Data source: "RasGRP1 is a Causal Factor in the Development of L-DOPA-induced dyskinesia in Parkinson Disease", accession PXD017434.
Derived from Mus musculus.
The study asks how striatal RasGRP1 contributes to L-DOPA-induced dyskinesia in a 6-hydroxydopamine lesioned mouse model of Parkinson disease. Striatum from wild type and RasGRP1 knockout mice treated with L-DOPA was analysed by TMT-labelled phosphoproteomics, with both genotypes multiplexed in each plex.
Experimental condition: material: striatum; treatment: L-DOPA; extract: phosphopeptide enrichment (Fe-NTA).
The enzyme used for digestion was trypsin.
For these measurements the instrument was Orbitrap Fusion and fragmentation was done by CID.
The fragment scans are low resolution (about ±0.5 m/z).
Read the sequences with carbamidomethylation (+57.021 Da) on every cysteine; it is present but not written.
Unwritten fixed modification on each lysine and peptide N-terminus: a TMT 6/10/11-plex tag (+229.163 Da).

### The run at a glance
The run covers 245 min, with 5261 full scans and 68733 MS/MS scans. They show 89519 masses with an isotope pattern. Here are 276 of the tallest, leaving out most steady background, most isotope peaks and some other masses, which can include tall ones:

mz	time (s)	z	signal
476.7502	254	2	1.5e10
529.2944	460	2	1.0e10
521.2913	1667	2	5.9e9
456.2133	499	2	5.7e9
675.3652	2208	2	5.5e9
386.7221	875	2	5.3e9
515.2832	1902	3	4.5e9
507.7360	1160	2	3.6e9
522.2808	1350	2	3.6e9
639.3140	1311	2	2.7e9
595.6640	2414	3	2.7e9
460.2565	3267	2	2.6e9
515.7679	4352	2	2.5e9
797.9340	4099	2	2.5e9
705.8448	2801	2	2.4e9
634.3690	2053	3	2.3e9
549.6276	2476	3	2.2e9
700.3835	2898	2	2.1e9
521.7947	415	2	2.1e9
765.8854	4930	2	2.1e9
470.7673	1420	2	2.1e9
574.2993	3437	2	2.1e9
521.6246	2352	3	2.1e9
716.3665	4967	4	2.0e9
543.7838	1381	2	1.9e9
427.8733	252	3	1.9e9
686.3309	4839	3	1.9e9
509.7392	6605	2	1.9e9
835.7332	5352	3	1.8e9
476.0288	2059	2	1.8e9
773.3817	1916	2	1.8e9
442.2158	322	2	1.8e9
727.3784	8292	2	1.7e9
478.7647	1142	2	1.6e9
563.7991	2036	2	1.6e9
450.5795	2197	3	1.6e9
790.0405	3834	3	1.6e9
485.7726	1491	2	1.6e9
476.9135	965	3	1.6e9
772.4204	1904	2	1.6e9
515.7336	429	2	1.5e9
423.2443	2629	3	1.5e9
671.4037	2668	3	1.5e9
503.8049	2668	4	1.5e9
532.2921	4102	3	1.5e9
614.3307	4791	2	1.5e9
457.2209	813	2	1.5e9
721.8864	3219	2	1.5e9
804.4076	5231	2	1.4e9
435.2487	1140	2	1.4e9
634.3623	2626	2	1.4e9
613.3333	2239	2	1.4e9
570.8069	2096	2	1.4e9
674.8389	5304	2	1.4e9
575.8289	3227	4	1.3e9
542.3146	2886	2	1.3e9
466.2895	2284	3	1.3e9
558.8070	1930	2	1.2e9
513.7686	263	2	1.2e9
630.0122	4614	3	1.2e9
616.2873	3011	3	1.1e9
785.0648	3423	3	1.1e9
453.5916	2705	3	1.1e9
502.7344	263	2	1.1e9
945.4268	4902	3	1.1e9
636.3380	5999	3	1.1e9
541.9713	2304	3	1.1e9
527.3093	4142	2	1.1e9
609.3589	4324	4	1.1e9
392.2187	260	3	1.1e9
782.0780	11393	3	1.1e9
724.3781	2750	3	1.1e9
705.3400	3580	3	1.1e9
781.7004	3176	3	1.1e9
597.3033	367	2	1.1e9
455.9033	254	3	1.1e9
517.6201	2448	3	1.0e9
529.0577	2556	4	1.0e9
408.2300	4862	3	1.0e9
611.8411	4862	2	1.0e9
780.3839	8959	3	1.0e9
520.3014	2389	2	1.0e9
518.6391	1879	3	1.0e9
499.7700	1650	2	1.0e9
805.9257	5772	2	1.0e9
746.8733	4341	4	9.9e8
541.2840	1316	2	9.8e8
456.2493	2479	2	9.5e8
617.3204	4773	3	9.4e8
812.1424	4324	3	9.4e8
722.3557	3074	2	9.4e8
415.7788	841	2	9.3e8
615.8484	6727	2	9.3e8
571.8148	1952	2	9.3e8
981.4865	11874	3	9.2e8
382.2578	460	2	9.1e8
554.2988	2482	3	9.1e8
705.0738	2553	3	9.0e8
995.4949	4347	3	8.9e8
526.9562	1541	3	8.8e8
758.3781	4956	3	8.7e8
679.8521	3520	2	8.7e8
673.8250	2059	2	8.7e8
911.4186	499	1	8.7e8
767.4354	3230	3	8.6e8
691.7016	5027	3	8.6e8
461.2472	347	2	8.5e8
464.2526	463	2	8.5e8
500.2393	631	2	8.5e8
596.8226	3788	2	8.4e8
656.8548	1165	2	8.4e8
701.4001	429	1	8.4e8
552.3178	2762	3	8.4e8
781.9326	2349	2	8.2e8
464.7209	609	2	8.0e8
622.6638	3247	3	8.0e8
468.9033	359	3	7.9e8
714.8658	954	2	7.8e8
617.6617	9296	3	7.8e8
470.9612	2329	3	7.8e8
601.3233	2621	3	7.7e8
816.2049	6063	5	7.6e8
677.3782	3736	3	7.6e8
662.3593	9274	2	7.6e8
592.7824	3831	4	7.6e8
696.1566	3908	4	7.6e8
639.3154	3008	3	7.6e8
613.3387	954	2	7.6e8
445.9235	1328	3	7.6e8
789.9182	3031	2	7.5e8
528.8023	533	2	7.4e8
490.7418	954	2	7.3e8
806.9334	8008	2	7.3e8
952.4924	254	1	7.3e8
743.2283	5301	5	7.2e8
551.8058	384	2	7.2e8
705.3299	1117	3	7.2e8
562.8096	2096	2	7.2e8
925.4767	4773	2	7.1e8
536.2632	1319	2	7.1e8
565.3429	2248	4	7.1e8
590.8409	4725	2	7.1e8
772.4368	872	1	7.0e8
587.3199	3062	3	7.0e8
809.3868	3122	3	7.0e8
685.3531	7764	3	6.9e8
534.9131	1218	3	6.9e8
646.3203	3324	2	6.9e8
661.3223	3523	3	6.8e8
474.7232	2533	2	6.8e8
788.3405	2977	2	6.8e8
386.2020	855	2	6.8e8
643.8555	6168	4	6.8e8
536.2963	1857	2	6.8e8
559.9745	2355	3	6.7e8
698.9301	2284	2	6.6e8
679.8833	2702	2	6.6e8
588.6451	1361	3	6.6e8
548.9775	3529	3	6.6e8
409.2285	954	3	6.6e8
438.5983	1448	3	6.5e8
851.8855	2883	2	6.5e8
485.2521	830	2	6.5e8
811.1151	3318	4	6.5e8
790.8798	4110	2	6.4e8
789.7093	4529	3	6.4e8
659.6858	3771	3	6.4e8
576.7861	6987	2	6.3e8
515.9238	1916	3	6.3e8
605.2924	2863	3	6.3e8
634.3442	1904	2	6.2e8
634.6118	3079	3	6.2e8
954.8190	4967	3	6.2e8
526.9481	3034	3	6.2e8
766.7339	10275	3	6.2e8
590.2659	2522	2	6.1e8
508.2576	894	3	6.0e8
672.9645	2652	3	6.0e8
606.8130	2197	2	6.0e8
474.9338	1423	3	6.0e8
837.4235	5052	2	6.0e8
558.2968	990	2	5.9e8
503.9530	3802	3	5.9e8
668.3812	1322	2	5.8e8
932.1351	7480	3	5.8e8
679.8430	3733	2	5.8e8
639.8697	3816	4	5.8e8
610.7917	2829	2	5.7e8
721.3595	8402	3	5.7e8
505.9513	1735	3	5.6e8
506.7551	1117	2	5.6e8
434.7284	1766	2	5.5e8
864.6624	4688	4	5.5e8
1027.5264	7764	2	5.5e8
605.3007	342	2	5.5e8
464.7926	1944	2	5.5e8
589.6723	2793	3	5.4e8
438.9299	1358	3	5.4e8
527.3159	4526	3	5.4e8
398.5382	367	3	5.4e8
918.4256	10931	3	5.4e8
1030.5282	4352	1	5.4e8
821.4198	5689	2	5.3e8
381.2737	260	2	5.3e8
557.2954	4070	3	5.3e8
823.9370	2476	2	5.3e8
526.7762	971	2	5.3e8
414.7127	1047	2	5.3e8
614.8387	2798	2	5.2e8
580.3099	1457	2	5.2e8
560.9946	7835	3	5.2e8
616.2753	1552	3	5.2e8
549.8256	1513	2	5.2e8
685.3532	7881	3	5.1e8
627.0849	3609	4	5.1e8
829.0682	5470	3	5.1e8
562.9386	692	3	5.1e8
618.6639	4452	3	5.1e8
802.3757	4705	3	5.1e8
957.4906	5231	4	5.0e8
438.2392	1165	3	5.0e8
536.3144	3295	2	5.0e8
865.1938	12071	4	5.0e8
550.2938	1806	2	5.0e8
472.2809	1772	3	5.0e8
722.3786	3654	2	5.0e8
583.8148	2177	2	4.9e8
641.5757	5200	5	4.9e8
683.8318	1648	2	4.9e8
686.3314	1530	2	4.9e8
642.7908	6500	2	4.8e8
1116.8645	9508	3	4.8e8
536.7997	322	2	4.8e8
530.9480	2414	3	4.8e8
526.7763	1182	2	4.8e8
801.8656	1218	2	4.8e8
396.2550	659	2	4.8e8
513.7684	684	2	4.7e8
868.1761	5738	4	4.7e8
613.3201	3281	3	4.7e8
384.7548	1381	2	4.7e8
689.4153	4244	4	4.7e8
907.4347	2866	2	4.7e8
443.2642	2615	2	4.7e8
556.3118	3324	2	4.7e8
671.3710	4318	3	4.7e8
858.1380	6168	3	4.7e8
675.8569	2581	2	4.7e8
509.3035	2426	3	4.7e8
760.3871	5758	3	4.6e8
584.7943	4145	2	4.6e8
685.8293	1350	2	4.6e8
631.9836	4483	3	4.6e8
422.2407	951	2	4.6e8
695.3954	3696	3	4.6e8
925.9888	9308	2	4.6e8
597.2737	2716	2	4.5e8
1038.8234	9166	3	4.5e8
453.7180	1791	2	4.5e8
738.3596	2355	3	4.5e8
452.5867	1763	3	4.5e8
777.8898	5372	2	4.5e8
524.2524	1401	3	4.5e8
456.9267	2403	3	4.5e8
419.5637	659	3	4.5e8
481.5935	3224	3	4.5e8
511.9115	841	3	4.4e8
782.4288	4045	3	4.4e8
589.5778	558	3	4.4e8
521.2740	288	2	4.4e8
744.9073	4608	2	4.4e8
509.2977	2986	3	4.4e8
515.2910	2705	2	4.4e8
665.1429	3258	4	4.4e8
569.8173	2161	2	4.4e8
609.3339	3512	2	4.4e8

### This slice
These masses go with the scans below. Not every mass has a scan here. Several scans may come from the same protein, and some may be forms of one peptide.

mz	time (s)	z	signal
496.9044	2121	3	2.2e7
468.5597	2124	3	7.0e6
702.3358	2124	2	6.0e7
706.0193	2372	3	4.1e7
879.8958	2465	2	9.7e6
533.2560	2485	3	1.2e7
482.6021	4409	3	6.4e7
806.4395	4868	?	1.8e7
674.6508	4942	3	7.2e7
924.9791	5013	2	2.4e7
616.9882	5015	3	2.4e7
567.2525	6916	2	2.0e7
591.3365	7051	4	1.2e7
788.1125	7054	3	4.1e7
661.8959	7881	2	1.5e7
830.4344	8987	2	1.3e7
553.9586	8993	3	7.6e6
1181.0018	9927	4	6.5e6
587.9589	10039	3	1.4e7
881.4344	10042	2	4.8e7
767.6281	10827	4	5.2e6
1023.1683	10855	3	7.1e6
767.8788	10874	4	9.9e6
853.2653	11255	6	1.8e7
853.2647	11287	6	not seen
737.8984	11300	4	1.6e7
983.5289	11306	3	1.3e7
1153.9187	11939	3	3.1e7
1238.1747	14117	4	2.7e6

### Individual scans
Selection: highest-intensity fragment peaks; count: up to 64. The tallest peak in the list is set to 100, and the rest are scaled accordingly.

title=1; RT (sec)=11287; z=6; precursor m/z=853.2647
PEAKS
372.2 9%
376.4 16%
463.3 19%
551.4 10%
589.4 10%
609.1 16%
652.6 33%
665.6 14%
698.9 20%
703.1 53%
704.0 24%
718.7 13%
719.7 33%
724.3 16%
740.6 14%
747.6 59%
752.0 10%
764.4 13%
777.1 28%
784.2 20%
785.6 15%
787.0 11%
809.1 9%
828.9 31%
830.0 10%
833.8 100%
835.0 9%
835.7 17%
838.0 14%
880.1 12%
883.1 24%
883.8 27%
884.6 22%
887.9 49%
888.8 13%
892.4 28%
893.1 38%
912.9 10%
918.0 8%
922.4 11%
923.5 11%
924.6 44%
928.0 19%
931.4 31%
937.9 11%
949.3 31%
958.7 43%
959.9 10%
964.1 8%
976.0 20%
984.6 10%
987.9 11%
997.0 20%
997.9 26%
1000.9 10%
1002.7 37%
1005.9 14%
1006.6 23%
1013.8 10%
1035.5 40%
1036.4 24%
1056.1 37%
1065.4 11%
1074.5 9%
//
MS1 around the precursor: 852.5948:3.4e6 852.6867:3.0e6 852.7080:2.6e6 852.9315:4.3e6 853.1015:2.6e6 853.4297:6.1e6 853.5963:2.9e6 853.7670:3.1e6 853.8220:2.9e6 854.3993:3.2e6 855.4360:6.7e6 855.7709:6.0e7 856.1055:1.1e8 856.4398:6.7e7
Fragment matches: 376.4 [y1+ +K] | 463.3 [y2+ +S] | 652.6 [y9++] | 703.1 [y10++ +T] | 1035.5 [b5+] | 809.1 [b10++] | 372.2 [b3-H3PO4++] | 1036.4 [b5+ isotope]
First choice: SKS(ph)PPPPEEEAKDEEEDQTLVNLDTYTSDLHFQISK picked at isotope +1
Probability correct: 65%
Next best: SKSPPPPEEEAKDEEEDQT(ph)LVNLDTYTSDLHFQISK picked at isotope +1 (confidence 10%); S(ph)KSPPPPEEEAKDEEEDQTLVNLDTYTSDLHFQISK picked at isotope +1 (confidence 5%); anything else (confidence 20%)
The fragments leave the site open.
Source protein: Heterogeneous nuclear ribonucleoprotein U-like protein 2 (Hnrnpul2, Q00PI9), if the peptide is right

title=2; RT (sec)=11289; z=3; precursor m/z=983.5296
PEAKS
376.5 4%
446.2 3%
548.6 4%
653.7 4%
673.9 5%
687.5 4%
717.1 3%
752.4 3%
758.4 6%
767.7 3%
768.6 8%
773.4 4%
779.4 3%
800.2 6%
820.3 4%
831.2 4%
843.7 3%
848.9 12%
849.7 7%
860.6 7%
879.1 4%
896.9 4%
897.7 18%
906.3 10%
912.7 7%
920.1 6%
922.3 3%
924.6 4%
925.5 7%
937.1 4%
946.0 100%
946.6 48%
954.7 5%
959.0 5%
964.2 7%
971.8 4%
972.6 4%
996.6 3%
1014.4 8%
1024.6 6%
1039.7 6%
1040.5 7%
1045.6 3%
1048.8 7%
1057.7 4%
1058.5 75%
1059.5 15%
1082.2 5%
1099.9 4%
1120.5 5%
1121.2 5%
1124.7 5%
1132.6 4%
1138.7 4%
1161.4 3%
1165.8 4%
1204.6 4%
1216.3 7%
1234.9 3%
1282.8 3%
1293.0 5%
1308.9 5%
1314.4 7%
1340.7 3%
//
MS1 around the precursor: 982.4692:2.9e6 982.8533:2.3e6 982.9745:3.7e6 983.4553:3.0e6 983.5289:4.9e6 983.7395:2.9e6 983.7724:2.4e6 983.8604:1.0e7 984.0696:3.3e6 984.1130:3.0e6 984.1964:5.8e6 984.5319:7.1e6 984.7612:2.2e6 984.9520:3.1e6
Fragment matches: 897.7 [y17++] | 946.0 [y18++ +P] | 773.4 [b5+] | 1058.5 [b8+ +SPT] | 1039.7 [y21-H3PO4++] | 848.9 [y16++ or y17-H3PO4++] | 1059.5 [b8+ isotope]
First choice: TPVFVSPTPPPPPPPLPSALSTS(ph)SLR
Probability correct: 20%
Next best: TPVFVSPTPPPPPPPLPSALS(ph)TSSLR (confidence 20%); TPVFVSPTPPPPPPPLPSALSTSS(ph)LR (confidence 20%); TPVFVSPTPPPPPPPLPS(ph)ALSTSSLR (confidence 15%); anything else (confidence 25%)
The fragments leave the site open.
Source protein: Actin-binding protein WASF1 (Wasf1, Q8R5H6), if the peptide is right

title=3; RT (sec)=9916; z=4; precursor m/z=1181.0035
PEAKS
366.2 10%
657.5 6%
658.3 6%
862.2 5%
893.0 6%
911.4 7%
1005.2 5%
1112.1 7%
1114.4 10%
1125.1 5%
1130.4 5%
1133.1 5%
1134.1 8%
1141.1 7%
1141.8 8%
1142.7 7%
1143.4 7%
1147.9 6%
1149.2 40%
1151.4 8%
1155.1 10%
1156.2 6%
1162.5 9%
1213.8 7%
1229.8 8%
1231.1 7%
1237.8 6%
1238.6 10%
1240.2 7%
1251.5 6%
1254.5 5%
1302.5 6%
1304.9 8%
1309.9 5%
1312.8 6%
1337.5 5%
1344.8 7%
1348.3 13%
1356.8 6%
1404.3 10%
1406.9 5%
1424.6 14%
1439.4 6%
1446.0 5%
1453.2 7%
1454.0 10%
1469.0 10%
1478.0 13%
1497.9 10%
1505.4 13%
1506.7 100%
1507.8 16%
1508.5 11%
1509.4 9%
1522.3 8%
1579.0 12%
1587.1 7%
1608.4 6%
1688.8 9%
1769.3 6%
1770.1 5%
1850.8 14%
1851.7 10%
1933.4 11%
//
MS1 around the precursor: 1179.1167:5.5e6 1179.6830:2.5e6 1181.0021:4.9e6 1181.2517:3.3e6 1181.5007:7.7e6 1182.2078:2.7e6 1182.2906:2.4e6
Fragment matches: -
First choice: not identified

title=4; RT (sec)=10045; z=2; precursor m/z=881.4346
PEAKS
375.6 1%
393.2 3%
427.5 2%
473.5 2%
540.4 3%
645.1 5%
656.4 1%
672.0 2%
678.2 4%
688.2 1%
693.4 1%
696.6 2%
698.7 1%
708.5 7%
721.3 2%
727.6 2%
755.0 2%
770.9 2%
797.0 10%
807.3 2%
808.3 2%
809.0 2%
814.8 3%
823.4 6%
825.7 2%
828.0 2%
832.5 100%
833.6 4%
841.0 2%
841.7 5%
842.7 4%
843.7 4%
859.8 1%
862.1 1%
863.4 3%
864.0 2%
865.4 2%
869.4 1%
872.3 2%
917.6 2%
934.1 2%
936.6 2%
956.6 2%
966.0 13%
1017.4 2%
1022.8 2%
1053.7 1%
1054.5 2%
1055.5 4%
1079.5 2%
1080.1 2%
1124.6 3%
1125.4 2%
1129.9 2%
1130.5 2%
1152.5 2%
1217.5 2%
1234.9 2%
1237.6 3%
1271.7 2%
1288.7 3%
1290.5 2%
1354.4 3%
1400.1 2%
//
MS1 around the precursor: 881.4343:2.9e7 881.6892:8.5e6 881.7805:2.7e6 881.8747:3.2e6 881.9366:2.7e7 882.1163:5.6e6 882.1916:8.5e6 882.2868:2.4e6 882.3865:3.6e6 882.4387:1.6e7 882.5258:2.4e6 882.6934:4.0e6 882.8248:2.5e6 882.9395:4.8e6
Fragment matches: 393.2 [y3+ +FAR] | 708.5 [y6+ +SLD] | 823.4 [y7+ +D] | 1124.6 [y10+ +STL] | 1237.6 [y11+ +I] | 1054.5 [b8+] | 540.4 [b4-H3PO4+] | 808.3 [b6-H2O+] | 841.7 [b7-H3PO4+] | 956.6 [b8-H3PO4+] | 1271.7 [b11-H3PO4+] | 832.5 [prec-H3PO4++] | 1125.4 [y10+ isotope]
First choice: AGS(ph)ISTLDSLDFAR
Probability correct: 85%
Next best: anything else (confidence 15%)
Source protein: RAB11-binding protein RELCH (Relch, Q148V7)

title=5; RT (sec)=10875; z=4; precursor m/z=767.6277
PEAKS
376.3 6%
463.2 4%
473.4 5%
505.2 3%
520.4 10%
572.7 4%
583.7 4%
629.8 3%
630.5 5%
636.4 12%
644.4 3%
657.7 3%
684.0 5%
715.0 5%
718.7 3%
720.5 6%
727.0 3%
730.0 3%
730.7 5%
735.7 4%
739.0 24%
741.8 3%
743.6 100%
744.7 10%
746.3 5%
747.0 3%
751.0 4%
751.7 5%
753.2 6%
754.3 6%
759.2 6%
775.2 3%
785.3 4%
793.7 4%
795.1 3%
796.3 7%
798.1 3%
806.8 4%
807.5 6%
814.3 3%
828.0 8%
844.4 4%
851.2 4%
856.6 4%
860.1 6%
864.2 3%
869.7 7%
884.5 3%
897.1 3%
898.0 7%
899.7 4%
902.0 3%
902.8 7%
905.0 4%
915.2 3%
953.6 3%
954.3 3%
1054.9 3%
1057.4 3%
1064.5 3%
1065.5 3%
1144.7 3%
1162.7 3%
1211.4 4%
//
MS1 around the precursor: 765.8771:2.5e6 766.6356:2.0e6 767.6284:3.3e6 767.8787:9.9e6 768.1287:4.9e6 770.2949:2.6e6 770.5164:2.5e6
Fragment matches: 376.3 [y1+ +K] | 463.2 [y2+ +S] | 520.4 [y3+ +G] | 720.5 [y5+ +AE] | 828.0 [y13++] | 856.6 [y14++ +G] | 905.0 [y15++ +P] | 953.6 [y16++ +P] | 636.4 [y16+++] | 1064.5 [b8-H3PO4+] | 743.6 [prec-H3PO4++++]
First choice: LEASYS(ph)DSPPGEEDLLVHVAEGSK
Probability correct: 45%
Next best: LEASYSDS(ph)PPGEEDLLVHVAEGSK (confidence 30%); LEAS(ph)YSDSPPGEEDLLVHVAEGSK (confidence 15%)
The fragments leave the site open.
Source protein: Autophagy-related protein 9A (Atg9a, Q68FE2)

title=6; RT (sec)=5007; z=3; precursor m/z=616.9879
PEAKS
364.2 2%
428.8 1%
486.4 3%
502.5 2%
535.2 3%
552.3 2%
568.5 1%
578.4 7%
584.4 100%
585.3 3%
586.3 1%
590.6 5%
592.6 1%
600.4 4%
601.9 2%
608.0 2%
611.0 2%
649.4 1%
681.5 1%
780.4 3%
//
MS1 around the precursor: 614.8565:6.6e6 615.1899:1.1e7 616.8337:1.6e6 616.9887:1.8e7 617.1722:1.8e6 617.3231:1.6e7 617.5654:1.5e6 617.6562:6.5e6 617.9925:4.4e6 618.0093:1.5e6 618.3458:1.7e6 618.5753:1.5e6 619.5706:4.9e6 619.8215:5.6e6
Fragment matches: 780.4 [y6+] | 364.2 [b3-H3PO4++] | 486.4 [b5-H3PO4++] | 600.4 [b7-H3PO4++] | 584.4 [prec-H3PO4+++]
First choice: KAS(ph)EDVEYTLR
Probability correct: 99%
Next best: none
Source protein: Proton myo-inositol cotransporter (Slc2a13, Q3UHK1)

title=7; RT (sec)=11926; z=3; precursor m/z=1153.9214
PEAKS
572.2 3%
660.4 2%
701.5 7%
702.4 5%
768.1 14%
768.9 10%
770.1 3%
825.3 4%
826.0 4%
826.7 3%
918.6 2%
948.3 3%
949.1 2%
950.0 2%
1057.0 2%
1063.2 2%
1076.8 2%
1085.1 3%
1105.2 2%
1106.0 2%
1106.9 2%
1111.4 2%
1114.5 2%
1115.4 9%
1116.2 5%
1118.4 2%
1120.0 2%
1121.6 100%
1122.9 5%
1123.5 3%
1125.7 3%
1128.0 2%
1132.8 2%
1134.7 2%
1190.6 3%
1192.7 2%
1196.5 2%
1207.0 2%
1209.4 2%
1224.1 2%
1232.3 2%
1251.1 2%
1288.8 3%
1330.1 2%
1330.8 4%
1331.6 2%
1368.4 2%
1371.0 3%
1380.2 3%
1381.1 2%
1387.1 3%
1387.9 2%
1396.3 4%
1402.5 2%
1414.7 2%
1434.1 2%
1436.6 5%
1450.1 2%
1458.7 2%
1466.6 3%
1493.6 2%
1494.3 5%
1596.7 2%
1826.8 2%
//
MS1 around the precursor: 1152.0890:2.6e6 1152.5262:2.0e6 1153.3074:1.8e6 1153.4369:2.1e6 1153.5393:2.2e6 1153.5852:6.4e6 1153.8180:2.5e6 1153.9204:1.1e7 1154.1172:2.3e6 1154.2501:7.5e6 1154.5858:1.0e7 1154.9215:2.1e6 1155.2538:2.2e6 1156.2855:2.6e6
Fragment matches: -
First choice: none found

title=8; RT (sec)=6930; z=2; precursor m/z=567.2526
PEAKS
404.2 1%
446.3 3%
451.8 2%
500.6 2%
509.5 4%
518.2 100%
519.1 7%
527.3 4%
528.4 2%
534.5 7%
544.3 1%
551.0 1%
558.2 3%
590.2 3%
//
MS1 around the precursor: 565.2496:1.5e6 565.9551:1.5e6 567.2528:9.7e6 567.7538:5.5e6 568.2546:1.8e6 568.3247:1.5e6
Fragment matches: 590.2 [y5+] | 446.3 [b2-H3PO4+] | 518.2 [prec-H3PO4++] | 558.2 [prec-H2O++]
First choice: M(ox)S(ph)RSGDR
Probability correct: 45%
Next best: M(ox)SRS(ph)GDR (confidence 15%); anything else (confidence 40%)
The fragments leave the site open.
Source protein: Kelch-like protein 14 (Klhl14, Q69ZK5), if the peptide is right

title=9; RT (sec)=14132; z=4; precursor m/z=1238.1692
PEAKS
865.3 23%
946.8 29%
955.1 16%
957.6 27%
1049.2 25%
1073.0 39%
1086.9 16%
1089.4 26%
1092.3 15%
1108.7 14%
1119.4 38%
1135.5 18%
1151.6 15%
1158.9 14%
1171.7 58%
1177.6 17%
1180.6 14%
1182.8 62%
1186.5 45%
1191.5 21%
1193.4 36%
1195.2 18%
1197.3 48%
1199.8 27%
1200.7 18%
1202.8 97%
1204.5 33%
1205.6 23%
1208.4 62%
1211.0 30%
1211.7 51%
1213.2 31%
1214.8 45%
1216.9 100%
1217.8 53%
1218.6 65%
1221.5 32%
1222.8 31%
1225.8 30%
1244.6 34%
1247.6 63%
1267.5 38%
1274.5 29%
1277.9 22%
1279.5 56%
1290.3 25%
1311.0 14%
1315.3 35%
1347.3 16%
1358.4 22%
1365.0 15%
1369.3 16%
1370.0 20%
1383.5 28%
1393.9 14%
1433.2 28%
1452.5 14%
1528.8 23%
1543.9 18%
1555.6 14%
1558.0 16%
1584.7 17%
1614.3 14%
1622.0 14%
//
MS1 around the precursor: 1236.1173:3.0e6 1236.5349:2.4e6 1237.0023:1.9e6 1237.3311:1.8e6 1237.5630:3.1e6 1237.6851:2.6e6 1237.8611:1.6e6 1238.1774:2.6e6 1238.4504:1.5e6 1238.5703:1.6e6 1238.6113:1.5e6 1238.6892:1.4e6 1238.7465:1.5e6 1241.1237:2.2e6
Fragment matches: -
First choice: no reliable match

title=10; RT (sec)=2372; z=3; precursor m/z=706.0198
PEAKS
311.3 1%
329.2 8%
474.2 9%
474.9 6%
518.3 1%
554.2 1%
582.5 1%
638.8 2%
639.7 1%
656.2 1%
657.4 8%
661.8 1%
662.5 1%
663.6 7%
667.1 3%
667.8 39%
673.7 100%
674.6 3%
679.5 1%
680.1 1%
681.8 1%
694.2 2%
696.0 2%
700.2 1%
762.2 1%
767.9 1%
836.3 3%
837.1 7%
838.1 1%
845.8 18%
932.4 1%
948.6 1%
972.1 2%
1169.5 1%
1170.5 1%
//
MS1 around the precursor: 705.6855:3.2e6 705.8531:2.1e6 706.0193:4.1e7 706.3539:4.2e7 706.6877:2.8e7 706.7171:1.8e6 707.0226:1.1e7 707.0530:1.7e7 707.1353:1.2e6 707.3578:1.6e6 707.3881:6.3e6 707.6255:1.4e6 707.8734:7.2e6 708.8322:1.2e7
Fragment matches: 329.2 [y3+ +PGR] | 474.2 [b5++] | 638.8 [b8++ +SQN] | 657.4 [b2-NH3+] | 845.8 [b13-H3PO4++] | 673.7 [prec-H3PO4+++]
First choice: KSTGDSQNLGSSS(ph)PGR
Probability correct: 70%
Next best: KSTGDSQNLGS(ph)SSPGR (confidence 10%); KSTGDSQNLGSS(ph)SPGR (confidence 10%)
The fragments leave the site open.
Source protein: Growth arrest-specific protein 7 (Gas7, Q60780)

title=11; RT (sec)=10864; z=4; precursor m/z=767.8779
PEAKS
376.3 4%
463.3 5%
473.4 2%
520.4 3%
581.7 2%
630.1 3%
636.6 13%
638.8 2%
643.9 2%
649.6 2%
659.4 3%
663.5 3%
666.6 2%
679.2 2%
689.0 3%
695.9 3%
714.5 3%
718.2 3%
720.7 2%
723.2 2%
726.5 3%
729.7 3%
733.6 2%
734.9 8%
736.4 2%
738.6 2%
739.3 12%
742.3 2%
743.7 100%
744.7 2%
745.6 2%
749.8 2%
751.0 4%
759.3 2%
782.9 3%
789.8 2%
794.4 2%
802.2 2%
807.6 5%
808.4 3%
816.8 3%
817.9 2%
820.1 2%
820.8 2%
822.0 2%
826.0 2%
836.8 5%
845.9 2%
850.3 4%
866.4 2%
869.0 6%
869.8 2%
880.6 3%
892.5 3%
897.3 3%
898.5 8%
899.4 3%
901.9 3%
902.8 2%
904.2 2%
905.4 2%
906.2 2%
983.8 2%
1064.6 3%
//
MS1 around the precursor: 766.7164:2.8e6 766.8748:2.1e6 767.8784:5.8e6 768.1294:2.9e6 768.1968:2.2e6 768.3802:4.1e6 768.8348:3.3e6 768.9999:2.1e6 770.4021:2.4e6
Fragment matches: 376.3 [y1+ +K] | 463.3 [y2+ +S] | 520.4 [y3+ +G]
First choice: LEASYSDS(ph)PPGEEDLLVHVAEGSK picked at isotope +1
Probability correct: 55%
Next best: LEASYS(ph)DSPPGEEDLLVHVAEGSK picked at isotope +1 (confidence 5%); anything else (confidence 40%)
The fragments leave the site open.
Source protein: Autophagy-related protein 9A (Atg9a, Q68FE2), if the peptide is right

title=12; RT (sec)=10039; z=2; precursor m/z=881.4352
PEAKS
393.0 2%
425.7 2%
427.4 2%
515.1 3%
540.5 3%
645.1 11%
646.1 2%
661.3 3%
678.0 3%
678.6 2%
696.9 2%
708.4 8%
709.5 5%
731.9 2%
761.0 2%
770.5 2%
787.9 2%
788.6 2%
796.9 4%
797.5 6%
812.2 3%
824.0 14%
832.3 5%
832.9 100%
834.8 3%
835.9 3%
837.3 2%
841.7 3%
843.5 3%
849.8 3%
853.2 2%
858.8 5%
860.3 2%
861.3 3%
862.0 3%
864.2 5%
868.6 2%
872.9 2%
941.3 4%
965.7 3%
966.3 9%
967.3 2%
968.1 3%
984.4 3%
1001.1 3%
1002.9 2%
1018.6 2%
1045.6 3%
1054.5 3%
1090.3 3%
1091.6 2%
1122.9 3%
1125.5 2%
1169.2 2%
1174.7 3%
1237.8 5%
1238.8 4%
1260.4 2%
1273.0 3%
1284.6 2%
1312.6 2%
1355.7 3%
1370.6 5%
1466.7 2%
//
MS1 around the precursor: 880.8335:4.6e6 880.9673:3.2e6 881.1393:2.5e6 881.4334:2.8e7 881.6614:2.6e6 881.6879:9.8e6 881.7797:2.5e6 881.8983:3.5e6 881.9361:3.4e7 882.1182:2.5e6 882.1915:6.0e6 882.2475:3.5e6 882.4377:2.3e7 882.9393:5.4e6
The same precursor as scan 4 and at about the same time. Shared peaks include that scan's b8+, y6+ and y11+.
Fragment matches: 708.4 [y6+] | 1237.8 [y11+] | 1054.5 [b8+] | 427.4 [b3-H3PO4+] | 540.5 [b4-H3PO4+] | 841.7 [b7-H3PO4+] | 832.9 [prec-H3PO4++] | 1238.8 [y11+ isotope]
First choice: AGS(ph)ISTLDSLDFAR
Probability correct: 75%
Next best: AGSIST(ph)LDSLDFAR (confidence 10%); anything else (confidence 15%)
The fragments leave the site open.
Source protein: RAB11-binding protein RELCH (Relch, Q148V7)

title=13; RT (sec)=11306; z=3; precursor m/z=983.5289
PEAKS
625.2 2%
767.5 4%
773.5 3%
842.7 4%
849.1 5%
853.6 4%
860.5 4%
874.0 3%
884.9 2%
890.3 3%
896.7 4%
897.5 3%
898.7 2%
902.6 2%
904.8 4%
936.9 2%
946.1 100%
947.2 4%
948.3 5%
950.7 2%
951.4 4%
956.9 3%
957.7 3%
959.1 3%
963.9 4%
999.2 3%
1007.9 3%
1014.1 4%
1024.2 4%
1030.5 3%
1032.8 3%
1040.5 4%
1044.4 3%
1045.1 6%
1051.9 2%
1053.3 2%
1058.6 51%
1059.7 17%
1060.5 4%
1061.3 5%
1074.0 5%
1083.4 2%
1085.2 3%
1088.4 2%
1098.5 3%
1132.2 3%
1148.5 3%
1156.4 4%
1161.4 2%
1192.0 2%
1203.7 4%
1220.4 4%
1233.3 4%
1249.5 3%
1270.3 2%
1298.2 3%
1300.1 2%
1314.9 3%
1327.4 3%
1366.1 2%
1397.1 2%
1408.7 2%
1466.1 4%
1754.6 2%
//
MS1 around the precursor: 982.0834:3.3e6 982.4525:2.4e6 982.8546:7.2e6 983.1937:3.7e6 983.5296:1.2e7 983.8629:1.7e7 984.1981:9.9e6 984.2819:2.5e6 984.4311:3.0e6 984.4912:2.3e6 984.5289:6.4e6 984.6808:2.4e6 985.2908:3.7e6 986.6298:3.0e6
Fragment matches: 1098.5 [y10+] | 946.1 [y18++] | 773.5 [b5+] | 860.5 [b6+ +S] | 957.7 [b7+ +P] | 1058.6 [b8+ +T] | 1059.7 [b8+ isotope]
First choice: TPVFVSPTPPPPPPPLPSALSTSS(ph)LR
Probability correct: 25%
Next best: TPVFVSPTPPPPPPPLPSALSTS(ph)SLR (confidence 25%); TPVFVSPTPPPPPPPLPSALS(ph)TSSLR (confidence 15%); TPVFVSPTPPPPPPPLPS(ph)ALSTSSLR (confidence 15%); anything else (confidence 20%)
The fragments leave the site open.
Source protein: Actin-binding protein WASF1 (Wasf1, Q8R5H6), if the peptide is right

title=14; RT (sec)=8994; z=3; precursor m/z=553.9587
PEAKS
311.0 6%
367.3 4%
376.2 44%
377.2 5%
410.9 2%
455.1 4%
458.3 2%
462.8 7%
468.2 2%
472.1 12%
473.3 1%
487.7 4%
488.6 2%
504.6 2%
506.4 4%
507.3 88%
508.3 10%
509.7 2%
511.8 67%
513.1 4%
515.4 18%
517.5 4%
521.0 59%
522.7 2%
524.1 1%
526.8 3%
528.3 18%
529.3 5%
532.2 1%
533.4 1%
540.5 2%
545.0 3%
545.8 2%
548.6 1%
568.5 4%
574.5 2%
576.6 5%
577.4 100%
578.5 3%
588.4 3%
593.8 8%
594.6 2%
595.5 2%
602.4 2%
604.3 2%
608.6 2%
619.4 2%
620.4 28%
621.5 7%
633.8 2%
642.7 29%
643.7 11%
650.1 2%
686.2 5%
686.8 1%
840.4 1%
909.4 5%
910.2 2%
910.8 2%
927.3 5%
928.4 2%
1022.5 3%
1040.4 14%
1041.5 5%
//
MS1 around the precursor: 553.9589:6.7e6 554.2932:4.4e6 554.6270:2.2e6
Fragment matches: 376.2 [y1+ +K] | 507.3 [y2+ +M] | 620.4 [y3+ +L] | 367.3 [y4++ +L] | 487.7 [y7++ +PGS] | 686.2 [b4+] | 927.3 [b7+ +PGS] | 1040.4 [b8+ +L] | 577.4 [b9++ +L] | 642.7 [b10++ +M] | 588.4 [b4-H3PO4+] | 909.4 [b7-H2O+] | 455.1 [b7-H2O++] | 472.1 [b8-H3PO4++] | 511.8 [b8-H2O++] | 528.3 [b9-H3PO4++] | 593.8 [b10-H3PO4++] | 377.2 [y1+ isotope] | 508.3 [y2+ isotope] | 621.5 [y3+ isotope] | 928.4 [b7+ isotope] | 1041.5 [b8+ isotope]
First choice: SMS(ph)APGSLLMK
Probability correct: 85%
Next best: S(ph)MSAPGSLLMK (confidence 10%)
The fragments leave the site open.
Source protein: Calcium/calmodulin-dependent protein kinase kinase 1 (Camkk1, Q8VBY2)

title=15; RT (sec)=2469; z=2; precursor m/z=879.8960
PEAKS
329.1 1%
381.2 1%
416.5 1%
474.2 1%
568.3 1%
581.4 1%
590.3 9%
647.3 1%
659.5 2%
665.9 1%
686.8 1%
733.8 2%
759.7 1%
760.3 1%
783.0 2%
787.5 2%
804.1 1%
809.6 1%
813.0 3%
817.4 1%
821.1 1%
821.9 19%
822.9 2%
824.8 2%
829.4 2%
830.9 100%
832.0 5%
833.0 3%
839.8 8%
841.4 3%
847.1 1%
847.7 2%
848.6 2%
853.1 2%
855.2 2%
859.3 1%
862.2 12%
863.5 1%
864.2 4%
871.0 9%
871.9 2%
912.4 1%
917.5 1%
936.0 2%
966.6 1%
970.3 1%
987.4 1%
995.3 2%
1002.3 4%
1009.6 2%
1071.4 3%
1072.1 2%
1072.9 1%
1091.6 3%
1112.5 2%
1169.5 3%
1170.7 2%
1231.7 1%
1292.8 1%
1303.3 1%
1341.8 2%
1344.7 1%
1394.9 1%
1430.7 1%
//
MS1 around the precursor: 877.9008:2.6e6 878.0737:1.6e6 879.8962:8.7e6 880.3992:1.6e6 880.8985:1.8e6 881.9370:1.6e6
Fragment matches: 1002.3 [y10+] | 659.5 [b5-H3PO4+] | 590.3 [y6+ or b4+] | 830.9 [prec-H3PO4++] | 871.0 [prec-H2O++]
First choice: STGDS(ph)QNLGSSSPGR
Probability correct: 75%
Next best: ST(ph)GDSQNLGSSSPGR (confidence 15%); S(ph)TGDSQNLGSSSPGR (confidence 10%)
The fragments leave the site open.
Source protein: Growth arrest-specific protein 7 (Gas7, Q60780)

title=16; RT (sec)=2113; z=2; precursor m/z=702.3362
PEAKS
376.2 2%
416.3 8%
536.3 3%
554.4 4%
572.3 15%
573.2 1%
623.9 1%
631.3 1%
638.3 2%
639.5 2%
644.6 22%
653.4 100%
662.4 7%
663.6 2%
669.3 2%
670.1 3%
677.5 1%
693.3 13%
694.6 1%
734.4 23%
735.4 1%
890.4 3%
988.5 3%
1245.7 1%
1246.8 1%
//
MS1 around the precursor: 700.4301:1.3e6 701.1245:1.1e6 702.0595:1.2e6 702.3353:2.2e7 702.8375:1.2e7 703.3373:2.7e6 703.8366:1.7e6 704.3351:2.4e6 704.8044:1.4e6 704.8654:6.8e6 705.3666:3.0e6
Fragment matches: 376.2 [y1+ +K] | 536.3 [y2+ +C] | 734.4 [y4+ +PT] | 988.5 [y6+ +SS(ph)] | 416.3 [b2+ +AD] | 670.1 [b4+ +SS(ph)] | 890.4 [y6-H3PO4+] | 572.3 [b4-H3PO4+] | 669.3 [b5-H3PO4+] | 653.4 [prec-H3PO4++] | 693.3 [prec-H2O++] | 573.2 [b4-H3PO4+ isotope] | 735.4 [y4+ isotope]
First choice: ADSS(ph)PTCK
Probability correct: 85%
Next best: ADS(ph)SPTCK (confidence 15%)
The fragments leave the site open.
Source protein: FXYD domain-containing ion transport regulator (Fxyd7, Q6P8R9)

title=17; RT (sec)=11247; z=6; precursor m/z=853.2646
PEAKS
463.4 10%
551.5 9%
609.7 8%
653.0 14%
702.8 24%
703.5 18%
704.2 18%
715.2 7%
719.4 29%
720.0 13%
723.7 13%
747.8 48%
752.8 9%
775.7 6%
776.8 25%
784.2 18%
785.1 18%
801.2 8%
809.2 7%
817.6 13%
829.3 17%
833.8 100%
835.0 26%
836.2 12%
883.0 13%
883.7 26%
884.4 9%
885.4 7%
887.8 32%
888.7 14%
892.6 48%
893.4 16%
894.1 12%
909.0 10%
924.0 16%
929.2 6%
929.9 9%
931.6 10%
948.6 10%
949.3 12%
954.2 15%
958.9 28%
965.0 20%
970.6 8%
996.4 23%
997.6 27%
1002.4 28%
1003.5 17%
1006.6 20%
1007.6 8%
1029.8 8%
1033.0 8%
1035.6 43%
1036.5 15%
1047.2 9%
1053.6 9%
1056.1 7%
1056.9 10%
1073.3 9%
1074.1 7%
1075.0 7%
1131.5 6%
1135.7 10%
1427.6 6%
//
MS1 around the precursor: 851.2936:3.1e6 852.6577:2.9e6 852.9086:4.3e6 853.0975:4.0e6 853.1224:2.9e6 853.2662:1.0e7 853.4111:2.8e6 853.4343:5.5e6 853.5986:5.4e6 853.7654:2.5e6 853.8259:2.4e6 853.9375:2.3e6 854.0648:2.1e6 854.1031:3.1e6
Fragment matches: 463.4 [y2+ +SK] | 551.5 [y7++] | 892.6 [y13++] | 949.3 [y14++ +L] | 1035.6 [b5+] | 809.2 [b10++] | 970.6 [y6-H2O+] | 1131.5 [b7-H3PO4+] | 1036.5 [b5+ isotope]
First choice: SKS(ph)PPPPEEEAKDEEEDQTLVNLDTYTSDLHFQISK picked at isotope +1
Probability correct: 30%
Next best: SKSPPPPEEEAKDEEEDQT(ph)LVNLDTYTSDLHFQISK picked at isotope +1 (confidence 20%); SKSPPPPEEEAKDEEEDQTLVNLDTYTSDLHFQIS(ph)K picked at isotope +1 (confidence 15%); anything else (confidence 35%)
The fragments leave the site open.
Source protein: Heterogeneous nuclear ribonucleoprotein U-like protein 2 (Hnrnpul2, Q00PI9), if the peptide is right

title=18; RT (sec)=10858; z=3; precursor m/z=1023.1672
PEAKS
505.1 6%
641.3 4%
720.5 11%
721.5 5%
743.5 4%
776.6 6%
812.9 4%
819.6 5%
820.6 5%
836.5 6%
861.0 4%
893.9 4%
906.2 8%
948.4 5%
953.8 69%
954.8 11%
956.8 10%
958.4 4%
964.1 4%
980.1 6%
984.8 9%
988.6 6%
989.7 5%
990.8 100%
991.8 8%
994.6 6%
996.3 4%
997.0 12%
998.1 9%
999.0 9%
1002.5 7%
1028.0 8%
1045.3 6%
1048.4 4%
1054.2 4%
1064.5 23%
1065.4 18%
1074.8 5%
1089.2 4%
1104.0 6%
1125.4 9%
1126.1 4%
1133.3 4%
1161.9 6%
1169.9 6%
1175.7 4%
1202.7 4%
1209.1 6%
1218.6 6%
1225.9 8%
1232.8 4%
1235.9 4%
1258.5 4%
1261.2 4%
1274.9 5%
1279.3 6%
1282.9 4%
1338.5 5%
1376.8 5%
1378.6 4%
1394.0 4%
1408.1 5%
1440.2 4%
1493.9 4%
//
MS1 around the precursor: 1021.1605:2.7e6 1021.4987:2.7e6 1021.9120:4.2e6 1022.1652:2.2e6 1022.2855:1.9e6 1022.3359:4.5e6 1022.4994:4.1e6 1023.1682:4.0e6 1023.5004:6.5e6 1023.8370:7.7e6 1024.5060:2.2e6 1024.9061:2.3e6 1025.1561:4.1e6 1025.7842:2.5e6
Fragment matches: 720.5 [y5+] | 956.8 [y7+ +HV] | 953.8 [y16++] | 997.0 [y17++ +S] | 893.9 [b14++] | 1089.2 [y19-H3PO4++] | 1064.5 [b8-H3PO4+] | 1225.9 [b21-H3PO4++] | 1125.4 [b18++ or b19-H3PO4++] | 990.8 [prec-H3PO4+++] | 721.5 [y5+ isotope] | 1065.4 [b8-H3PO4+ isotope]
First choice: LEASYS(ph)DSPPGEEDLLVHVAEGSK
Probability correct: 35%
Next best: LEASYSDS(ph)PPGEEDLLVHVAEGSK (confidence 30%); LEAS(ph)YSDSPPGEEDLLVHVAEGSK (confidence 20%)
The fragments leave the site open.
Source protein: Autophagy-related protein 9A (Atg9a, Q68FE2)

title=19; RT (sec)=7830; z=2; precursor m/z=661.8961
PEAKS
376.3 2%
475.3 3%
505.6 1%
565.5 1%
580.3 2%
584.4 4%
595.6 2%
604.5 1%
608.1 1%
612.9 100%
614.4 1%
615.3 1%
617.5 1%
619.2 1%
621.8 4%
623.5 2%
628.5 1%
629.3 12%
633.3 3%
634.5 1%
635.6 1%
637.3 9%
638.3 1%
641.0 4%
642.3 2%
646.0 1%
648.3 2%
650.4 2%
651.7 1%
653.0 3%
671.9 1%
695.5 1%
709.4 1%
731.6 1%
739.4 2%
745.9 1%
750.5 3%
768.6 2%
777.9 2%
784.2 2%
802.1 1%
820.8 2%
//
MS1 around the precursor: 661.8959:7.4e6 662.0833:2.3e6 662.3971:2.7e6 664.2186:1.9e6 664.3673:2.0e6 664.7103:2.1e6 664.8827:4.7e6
Fragment matches: 376.3 [y1+ +K] | 475.3 [y2+ +V] | 642.3 [y3+ +S(ph)] | 584.4 [b3+ +LQI] | 750.5 [b5-H3PO4+] | 612.9 [prec-H3PO4++] | 653.0 [prec-H2O++]
First choice: LQIPS(ph)VK
Probability correct: 35%
Next best: anything else (confidence 65%)
Source protein: UPF0606 protein KIAA1549 (Kiaa1549, Q68FD9), if the peptide is right

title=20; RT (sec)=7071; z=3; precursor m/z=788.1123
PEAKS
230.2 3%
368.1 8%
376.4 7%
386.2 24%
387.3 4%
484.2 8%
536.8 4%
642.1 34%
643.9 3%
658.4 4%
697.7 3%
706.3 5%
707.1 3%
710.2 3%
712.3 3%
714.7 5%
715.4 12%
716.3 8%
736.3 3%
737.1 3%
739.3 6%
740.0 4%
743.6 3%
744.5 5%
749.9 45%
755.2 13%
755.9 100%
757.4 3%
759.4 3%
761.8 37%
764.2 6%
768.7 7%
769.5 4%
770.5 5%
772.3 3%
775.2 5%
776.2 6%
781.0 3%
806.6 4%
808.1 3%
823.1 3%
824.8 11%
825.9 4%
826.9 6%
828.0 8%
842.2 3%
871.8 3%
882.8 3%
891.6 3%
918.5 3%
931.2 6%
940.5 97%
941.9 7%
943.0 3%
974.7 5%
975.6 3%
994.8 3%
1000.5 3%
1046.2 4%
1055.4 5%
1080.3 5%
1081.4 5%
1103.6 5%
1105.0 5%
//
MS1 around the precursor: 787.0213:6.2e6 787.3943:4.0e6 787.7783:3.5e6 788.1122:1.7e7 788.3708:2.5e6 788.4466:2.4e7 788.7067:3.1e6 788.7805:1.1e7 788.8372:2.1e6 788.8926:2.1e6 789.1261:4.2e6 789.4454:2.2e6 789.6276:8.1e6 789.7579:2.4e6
Fragment matches: 376.4 [y1+ +K] | 715.4 [y4+ +PLE] | 642.1 [y7++ +PIK] | 770.5 [y9++ +QE] | 891.6 [y11++ +EI] | 940.5 [y12++ +P] | 484.2 [b2+ +SS(ph)] | 710.2 [b4+ +PE] | 824.8 [b10++] | 761.8 [y9-H2O++] | 974.7 [y13-H3PO4++] | 386.2 [b2-H3PO4+] | 755.9 [prec-H3PO4+++] | 387.3 [b2-H3PO4+ isotope]
First choice: SS(ph)PEIQEPIKPLEK
Probability correct: 95%
Next best: S(ph)SPEIQEPIKPLEK (confidence 5%)
The fragments leave the site open.
Source protein: RAB11-binding protein RELCH (Relch, Q148V7)

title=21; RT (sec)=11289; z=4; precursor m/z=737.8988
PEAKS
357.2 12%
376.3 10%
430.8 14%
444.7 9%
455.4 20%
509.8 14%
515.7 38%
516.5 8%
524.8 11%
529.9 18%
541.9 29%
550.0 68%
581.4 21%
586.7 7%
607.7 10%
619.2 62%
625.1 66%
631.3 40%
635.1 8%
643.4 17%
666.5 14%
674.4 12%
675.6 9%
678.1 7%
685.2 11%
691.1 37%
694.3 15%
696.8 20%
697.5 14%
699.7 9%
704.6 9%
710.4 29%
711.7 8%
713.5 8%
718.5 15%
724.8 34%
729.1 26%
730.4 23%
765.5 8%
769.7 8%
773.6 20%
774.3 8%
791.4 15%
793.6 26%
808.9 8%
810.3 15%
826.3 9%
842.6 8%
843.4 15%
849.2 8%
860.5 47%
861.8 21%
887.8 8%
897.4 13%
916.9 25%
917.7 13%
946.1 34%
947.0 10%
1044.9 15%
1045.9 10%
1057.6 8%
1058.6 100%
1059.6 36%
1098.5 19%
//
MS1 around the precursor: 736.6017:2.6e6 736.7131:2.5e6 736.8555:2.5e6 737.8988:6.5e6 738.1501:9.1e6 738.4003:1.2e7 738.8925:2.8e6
Fragment matches: 455.4 [y3+ +S(ph)LR] | 643.4 [y5+ +TS] | 843.4 [y7+ +LS] | 1098.5 [y10+ +PSA] | 550.0 [y10++] | 946.1 [y18++] | 674.4 [b4+] | 773.6 [b5+ +V] | 860.5 [b6+ +S] | 1058.6 [b8+ +PT] | 357.2 [y3-H3PO4+] | 842.6 [b6-H2O+] | 1059.6 [b8+ isotope]
First choice: TPVFVSPTPPPPPPPLPSALSTSS(ph)LR
Probability correct: 65%
Next best: TPVFVSPTPPPPPPPLPSALSTS(ph)SLR (confidence 15%); TPVFVSPTPPPPPPPLPSALST(ph)SSLR (confidence 5%); anything else (confidence 15%)
The fragments leave the site open.
Source protein: Actin-binding protein WASF1 (Wasf1, Q8R5H6)

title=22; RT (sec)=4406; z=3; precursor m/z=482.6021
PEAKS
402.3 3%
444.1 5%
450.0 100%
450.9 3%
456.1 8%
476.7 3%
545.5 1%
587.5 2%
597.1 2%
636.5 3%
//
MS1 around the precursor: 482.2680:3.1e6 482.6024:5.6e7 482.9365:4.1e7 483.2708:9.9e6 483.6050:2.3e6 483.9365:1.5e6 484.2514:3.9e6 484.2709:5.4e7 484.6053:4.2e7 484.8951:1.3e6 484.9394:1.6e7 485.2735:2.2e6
Fragment matches: 636.5 [b6++] | 402.3 [b3-H3PO4++] | 450.0 [prec-H3PO4+++] | 476.7 [prec-H2O+++]
First choice: KFS(ph)LQER
Probability correct: 40%
Next best: anything else (confidence 60%)
Source protein: Calcium/calmodulin-dependent protein kinase kinase 1 (Camkk1, Q8VBY2), if the peptide is right

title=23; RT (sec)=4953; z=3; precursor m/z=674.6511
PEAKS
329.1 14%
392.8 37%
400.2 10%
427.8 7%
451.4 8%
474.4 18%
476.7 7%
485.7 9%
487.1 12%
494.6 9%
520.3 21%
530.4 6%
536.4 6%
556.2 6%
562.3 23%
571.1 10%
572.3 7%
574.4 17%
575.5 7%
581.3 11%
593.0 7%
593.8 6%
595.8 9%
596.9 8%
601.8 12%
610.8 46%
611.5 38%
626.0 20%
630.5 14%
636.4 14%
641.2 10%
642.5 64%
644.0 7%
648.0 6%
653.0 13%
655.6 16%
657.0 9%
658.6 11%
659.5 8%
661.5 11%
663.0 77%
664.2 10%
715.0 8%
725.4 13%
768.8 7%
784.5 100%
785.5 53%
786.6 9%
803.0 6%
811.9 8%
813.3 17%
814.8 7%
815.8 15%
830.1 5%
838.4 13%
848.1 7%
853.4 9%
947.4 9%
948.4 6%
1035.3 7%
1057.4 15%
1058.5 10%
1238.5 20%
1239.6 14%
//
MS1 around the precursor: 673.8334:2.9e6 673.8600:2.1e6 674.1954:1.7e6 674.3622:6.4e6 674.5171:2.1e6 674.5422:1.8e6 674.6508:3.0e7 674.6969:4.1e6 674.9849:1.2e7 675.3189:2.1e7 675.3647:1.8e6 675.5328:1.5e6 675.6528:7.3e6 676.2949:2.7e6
Fragment matches: 329.1 [y3+ +GPR] | 400.2 [y4+ +A] | 487.1 [y5+ +S] | 574.4 [y6+ +S] | 784.5 [y8+ +PI] | 392.8 [y8++] | 947.4 [y9+ +Y] | 474.4 [y9++] | 853.4 [y17++] | 1238.5 [b10+] | 811.9 [b14++] | 556.2 [y6-H2O+] | 595.8 [y12-H3PO4++] | 1057.4 [b9-H2O+] | 571.1 [b10-H3PO4++] | 610.8 [b10-H2O++] | 803.0 [b14-H2O++] | 838.4 [b15-H2O++] | 562.3 [a4+] | 575.5 [y6+ isotope] | 785.5 [y8+ isotope] | 948.4 [y9+ isotope] | 1058.5 [b9-H2O+ isotope] | 1239.6 [b10+ isotope]
First choice: SSSVGSS(ph)SSYPISSAGPR
Probability correct: 25%
Next best: SSSVGS(ph)SSSYPISSAGPR (confidence 25%); SSS(ph)VGSSSSYPISSAGPR (confidence 20%); SS(ph)SVGSSSSYPISSAGPR (confidence 15%); anything else (confidence 15%)
The fragments leave the site open.
Source protein: Plectin (Plec, Q9QXS1)

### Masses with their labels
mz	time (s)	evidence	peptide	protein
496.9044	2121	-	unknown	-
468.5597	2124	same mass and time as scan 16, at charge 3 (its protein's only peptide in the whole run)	ADSS(ph)PTCK (site uncertain)	Fxyd7 (rests on one peptide)
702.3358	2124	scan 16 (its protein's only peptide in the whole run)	ADSS(ph)PTCK (site uncertain)	Fxyd7 (rests on one peptide)
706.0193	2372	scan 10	KSTGDSQNLGSSS(ph)PGR (site uncertain)	Gas7
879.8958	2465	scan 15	STGDS(ph)QNLGSSSPGR (site uncertain)	Gas7
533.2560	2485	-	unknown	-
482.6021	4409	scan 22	KFS(ph)LQER (only a guess)	Camkk1, if the peptide is right
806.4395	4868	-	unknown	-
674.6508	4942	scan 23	SSSVGSS(ph)SSYPISSAGPR (site uncertain)	Plec
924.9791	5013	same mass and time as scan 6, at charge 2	KAS(ph)EDVEYTLR	Slc2a13
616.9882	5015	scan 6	KAS(ph)EDVEYTLR	Slc2a13
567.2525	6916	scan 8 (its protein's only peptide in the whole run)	M(ox)S(ph)RSGDR (only a guess)	Klhl14, if the peptide is right (rests on one peptide)
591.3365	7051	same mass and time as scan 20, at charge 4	SS(ph)PEIQEPIKPLEK (site uncertain)	Relch
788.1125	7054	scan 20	SS(ph)PEIQEPIKPLEK (site uncertain)	Relch
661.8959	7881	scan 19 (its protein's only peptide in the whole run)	LQIPS(ph)VK (only a guess)	Kiaa1549, if the peptide is right (rests on one peptide)
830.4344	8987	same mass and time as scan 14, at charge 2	SMS(ph)APGSLLMK (site uncertain)	Camkk1
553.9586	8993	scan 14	SMS(ph)APGSLLMK (site uncertain)	Camkk1
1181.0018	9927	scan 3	unknown	-
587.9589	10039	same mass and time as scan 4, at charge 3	AGS(ph)ISTLDSLDFAR	Relch
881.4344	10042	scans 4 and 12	AGS(ph)ISTLDSLDFAR	Relch
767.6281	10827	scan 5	LEASYS(ph)DSPPGEEDLLVHVAEGSK (site uncertain)	Atg9a
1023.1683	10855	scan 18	LEASYS(ph)DSPPGEEDLLVHVAEGSK (site uncertain)	Atg9a
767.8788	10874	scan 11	LEASYSDS(ph)PPGEEDLLVHVAEGSK picked at isotope +1 (uncertain)	Atg9a, if the peptide is right
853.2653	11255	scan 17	SKS(ph)PPPPEEEAKDEEEDQTLVNLDTYTSDLHFQISK picked at isotope +1 (only a guess)	Hnrnpul2, if the peptide is right
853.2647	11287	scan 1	SKS(ph)PPPPEEEAKDEEEDQTLVNLDTYTSDLHFQISK picked at isotope +1 (uncertain)	Hnrnpul2, if the peptide is right
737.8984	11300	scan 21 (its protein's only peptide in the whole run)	TPVFVSPTPPPPPPPLPSALSTSS(ph)LR (site uncertain)	Wasf1 (rests on one peptide)
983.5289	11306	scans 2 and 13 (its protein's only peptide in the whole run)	TPVFVSPTPPPPPPPLPSALSTSS(ph)LR (only a guess)	Wasf1, if the peptide is right (rests on one peptide)
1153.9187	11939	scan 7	unknown	-
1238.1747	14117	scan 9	unknown	-

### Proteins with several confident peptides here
- Scans 4, 12 and 20: 2 peptides of RAB11-binding protein RELCH (Relch, Q148V7). These scans cover residues 178-191 and 243-256 of its 1216 residues.
- Scans 10 and 15: 2 peptides of Growth arrest-specific protein 7 (Gas7, Q60780). These scans cover residues 96-111 of its 421 residues.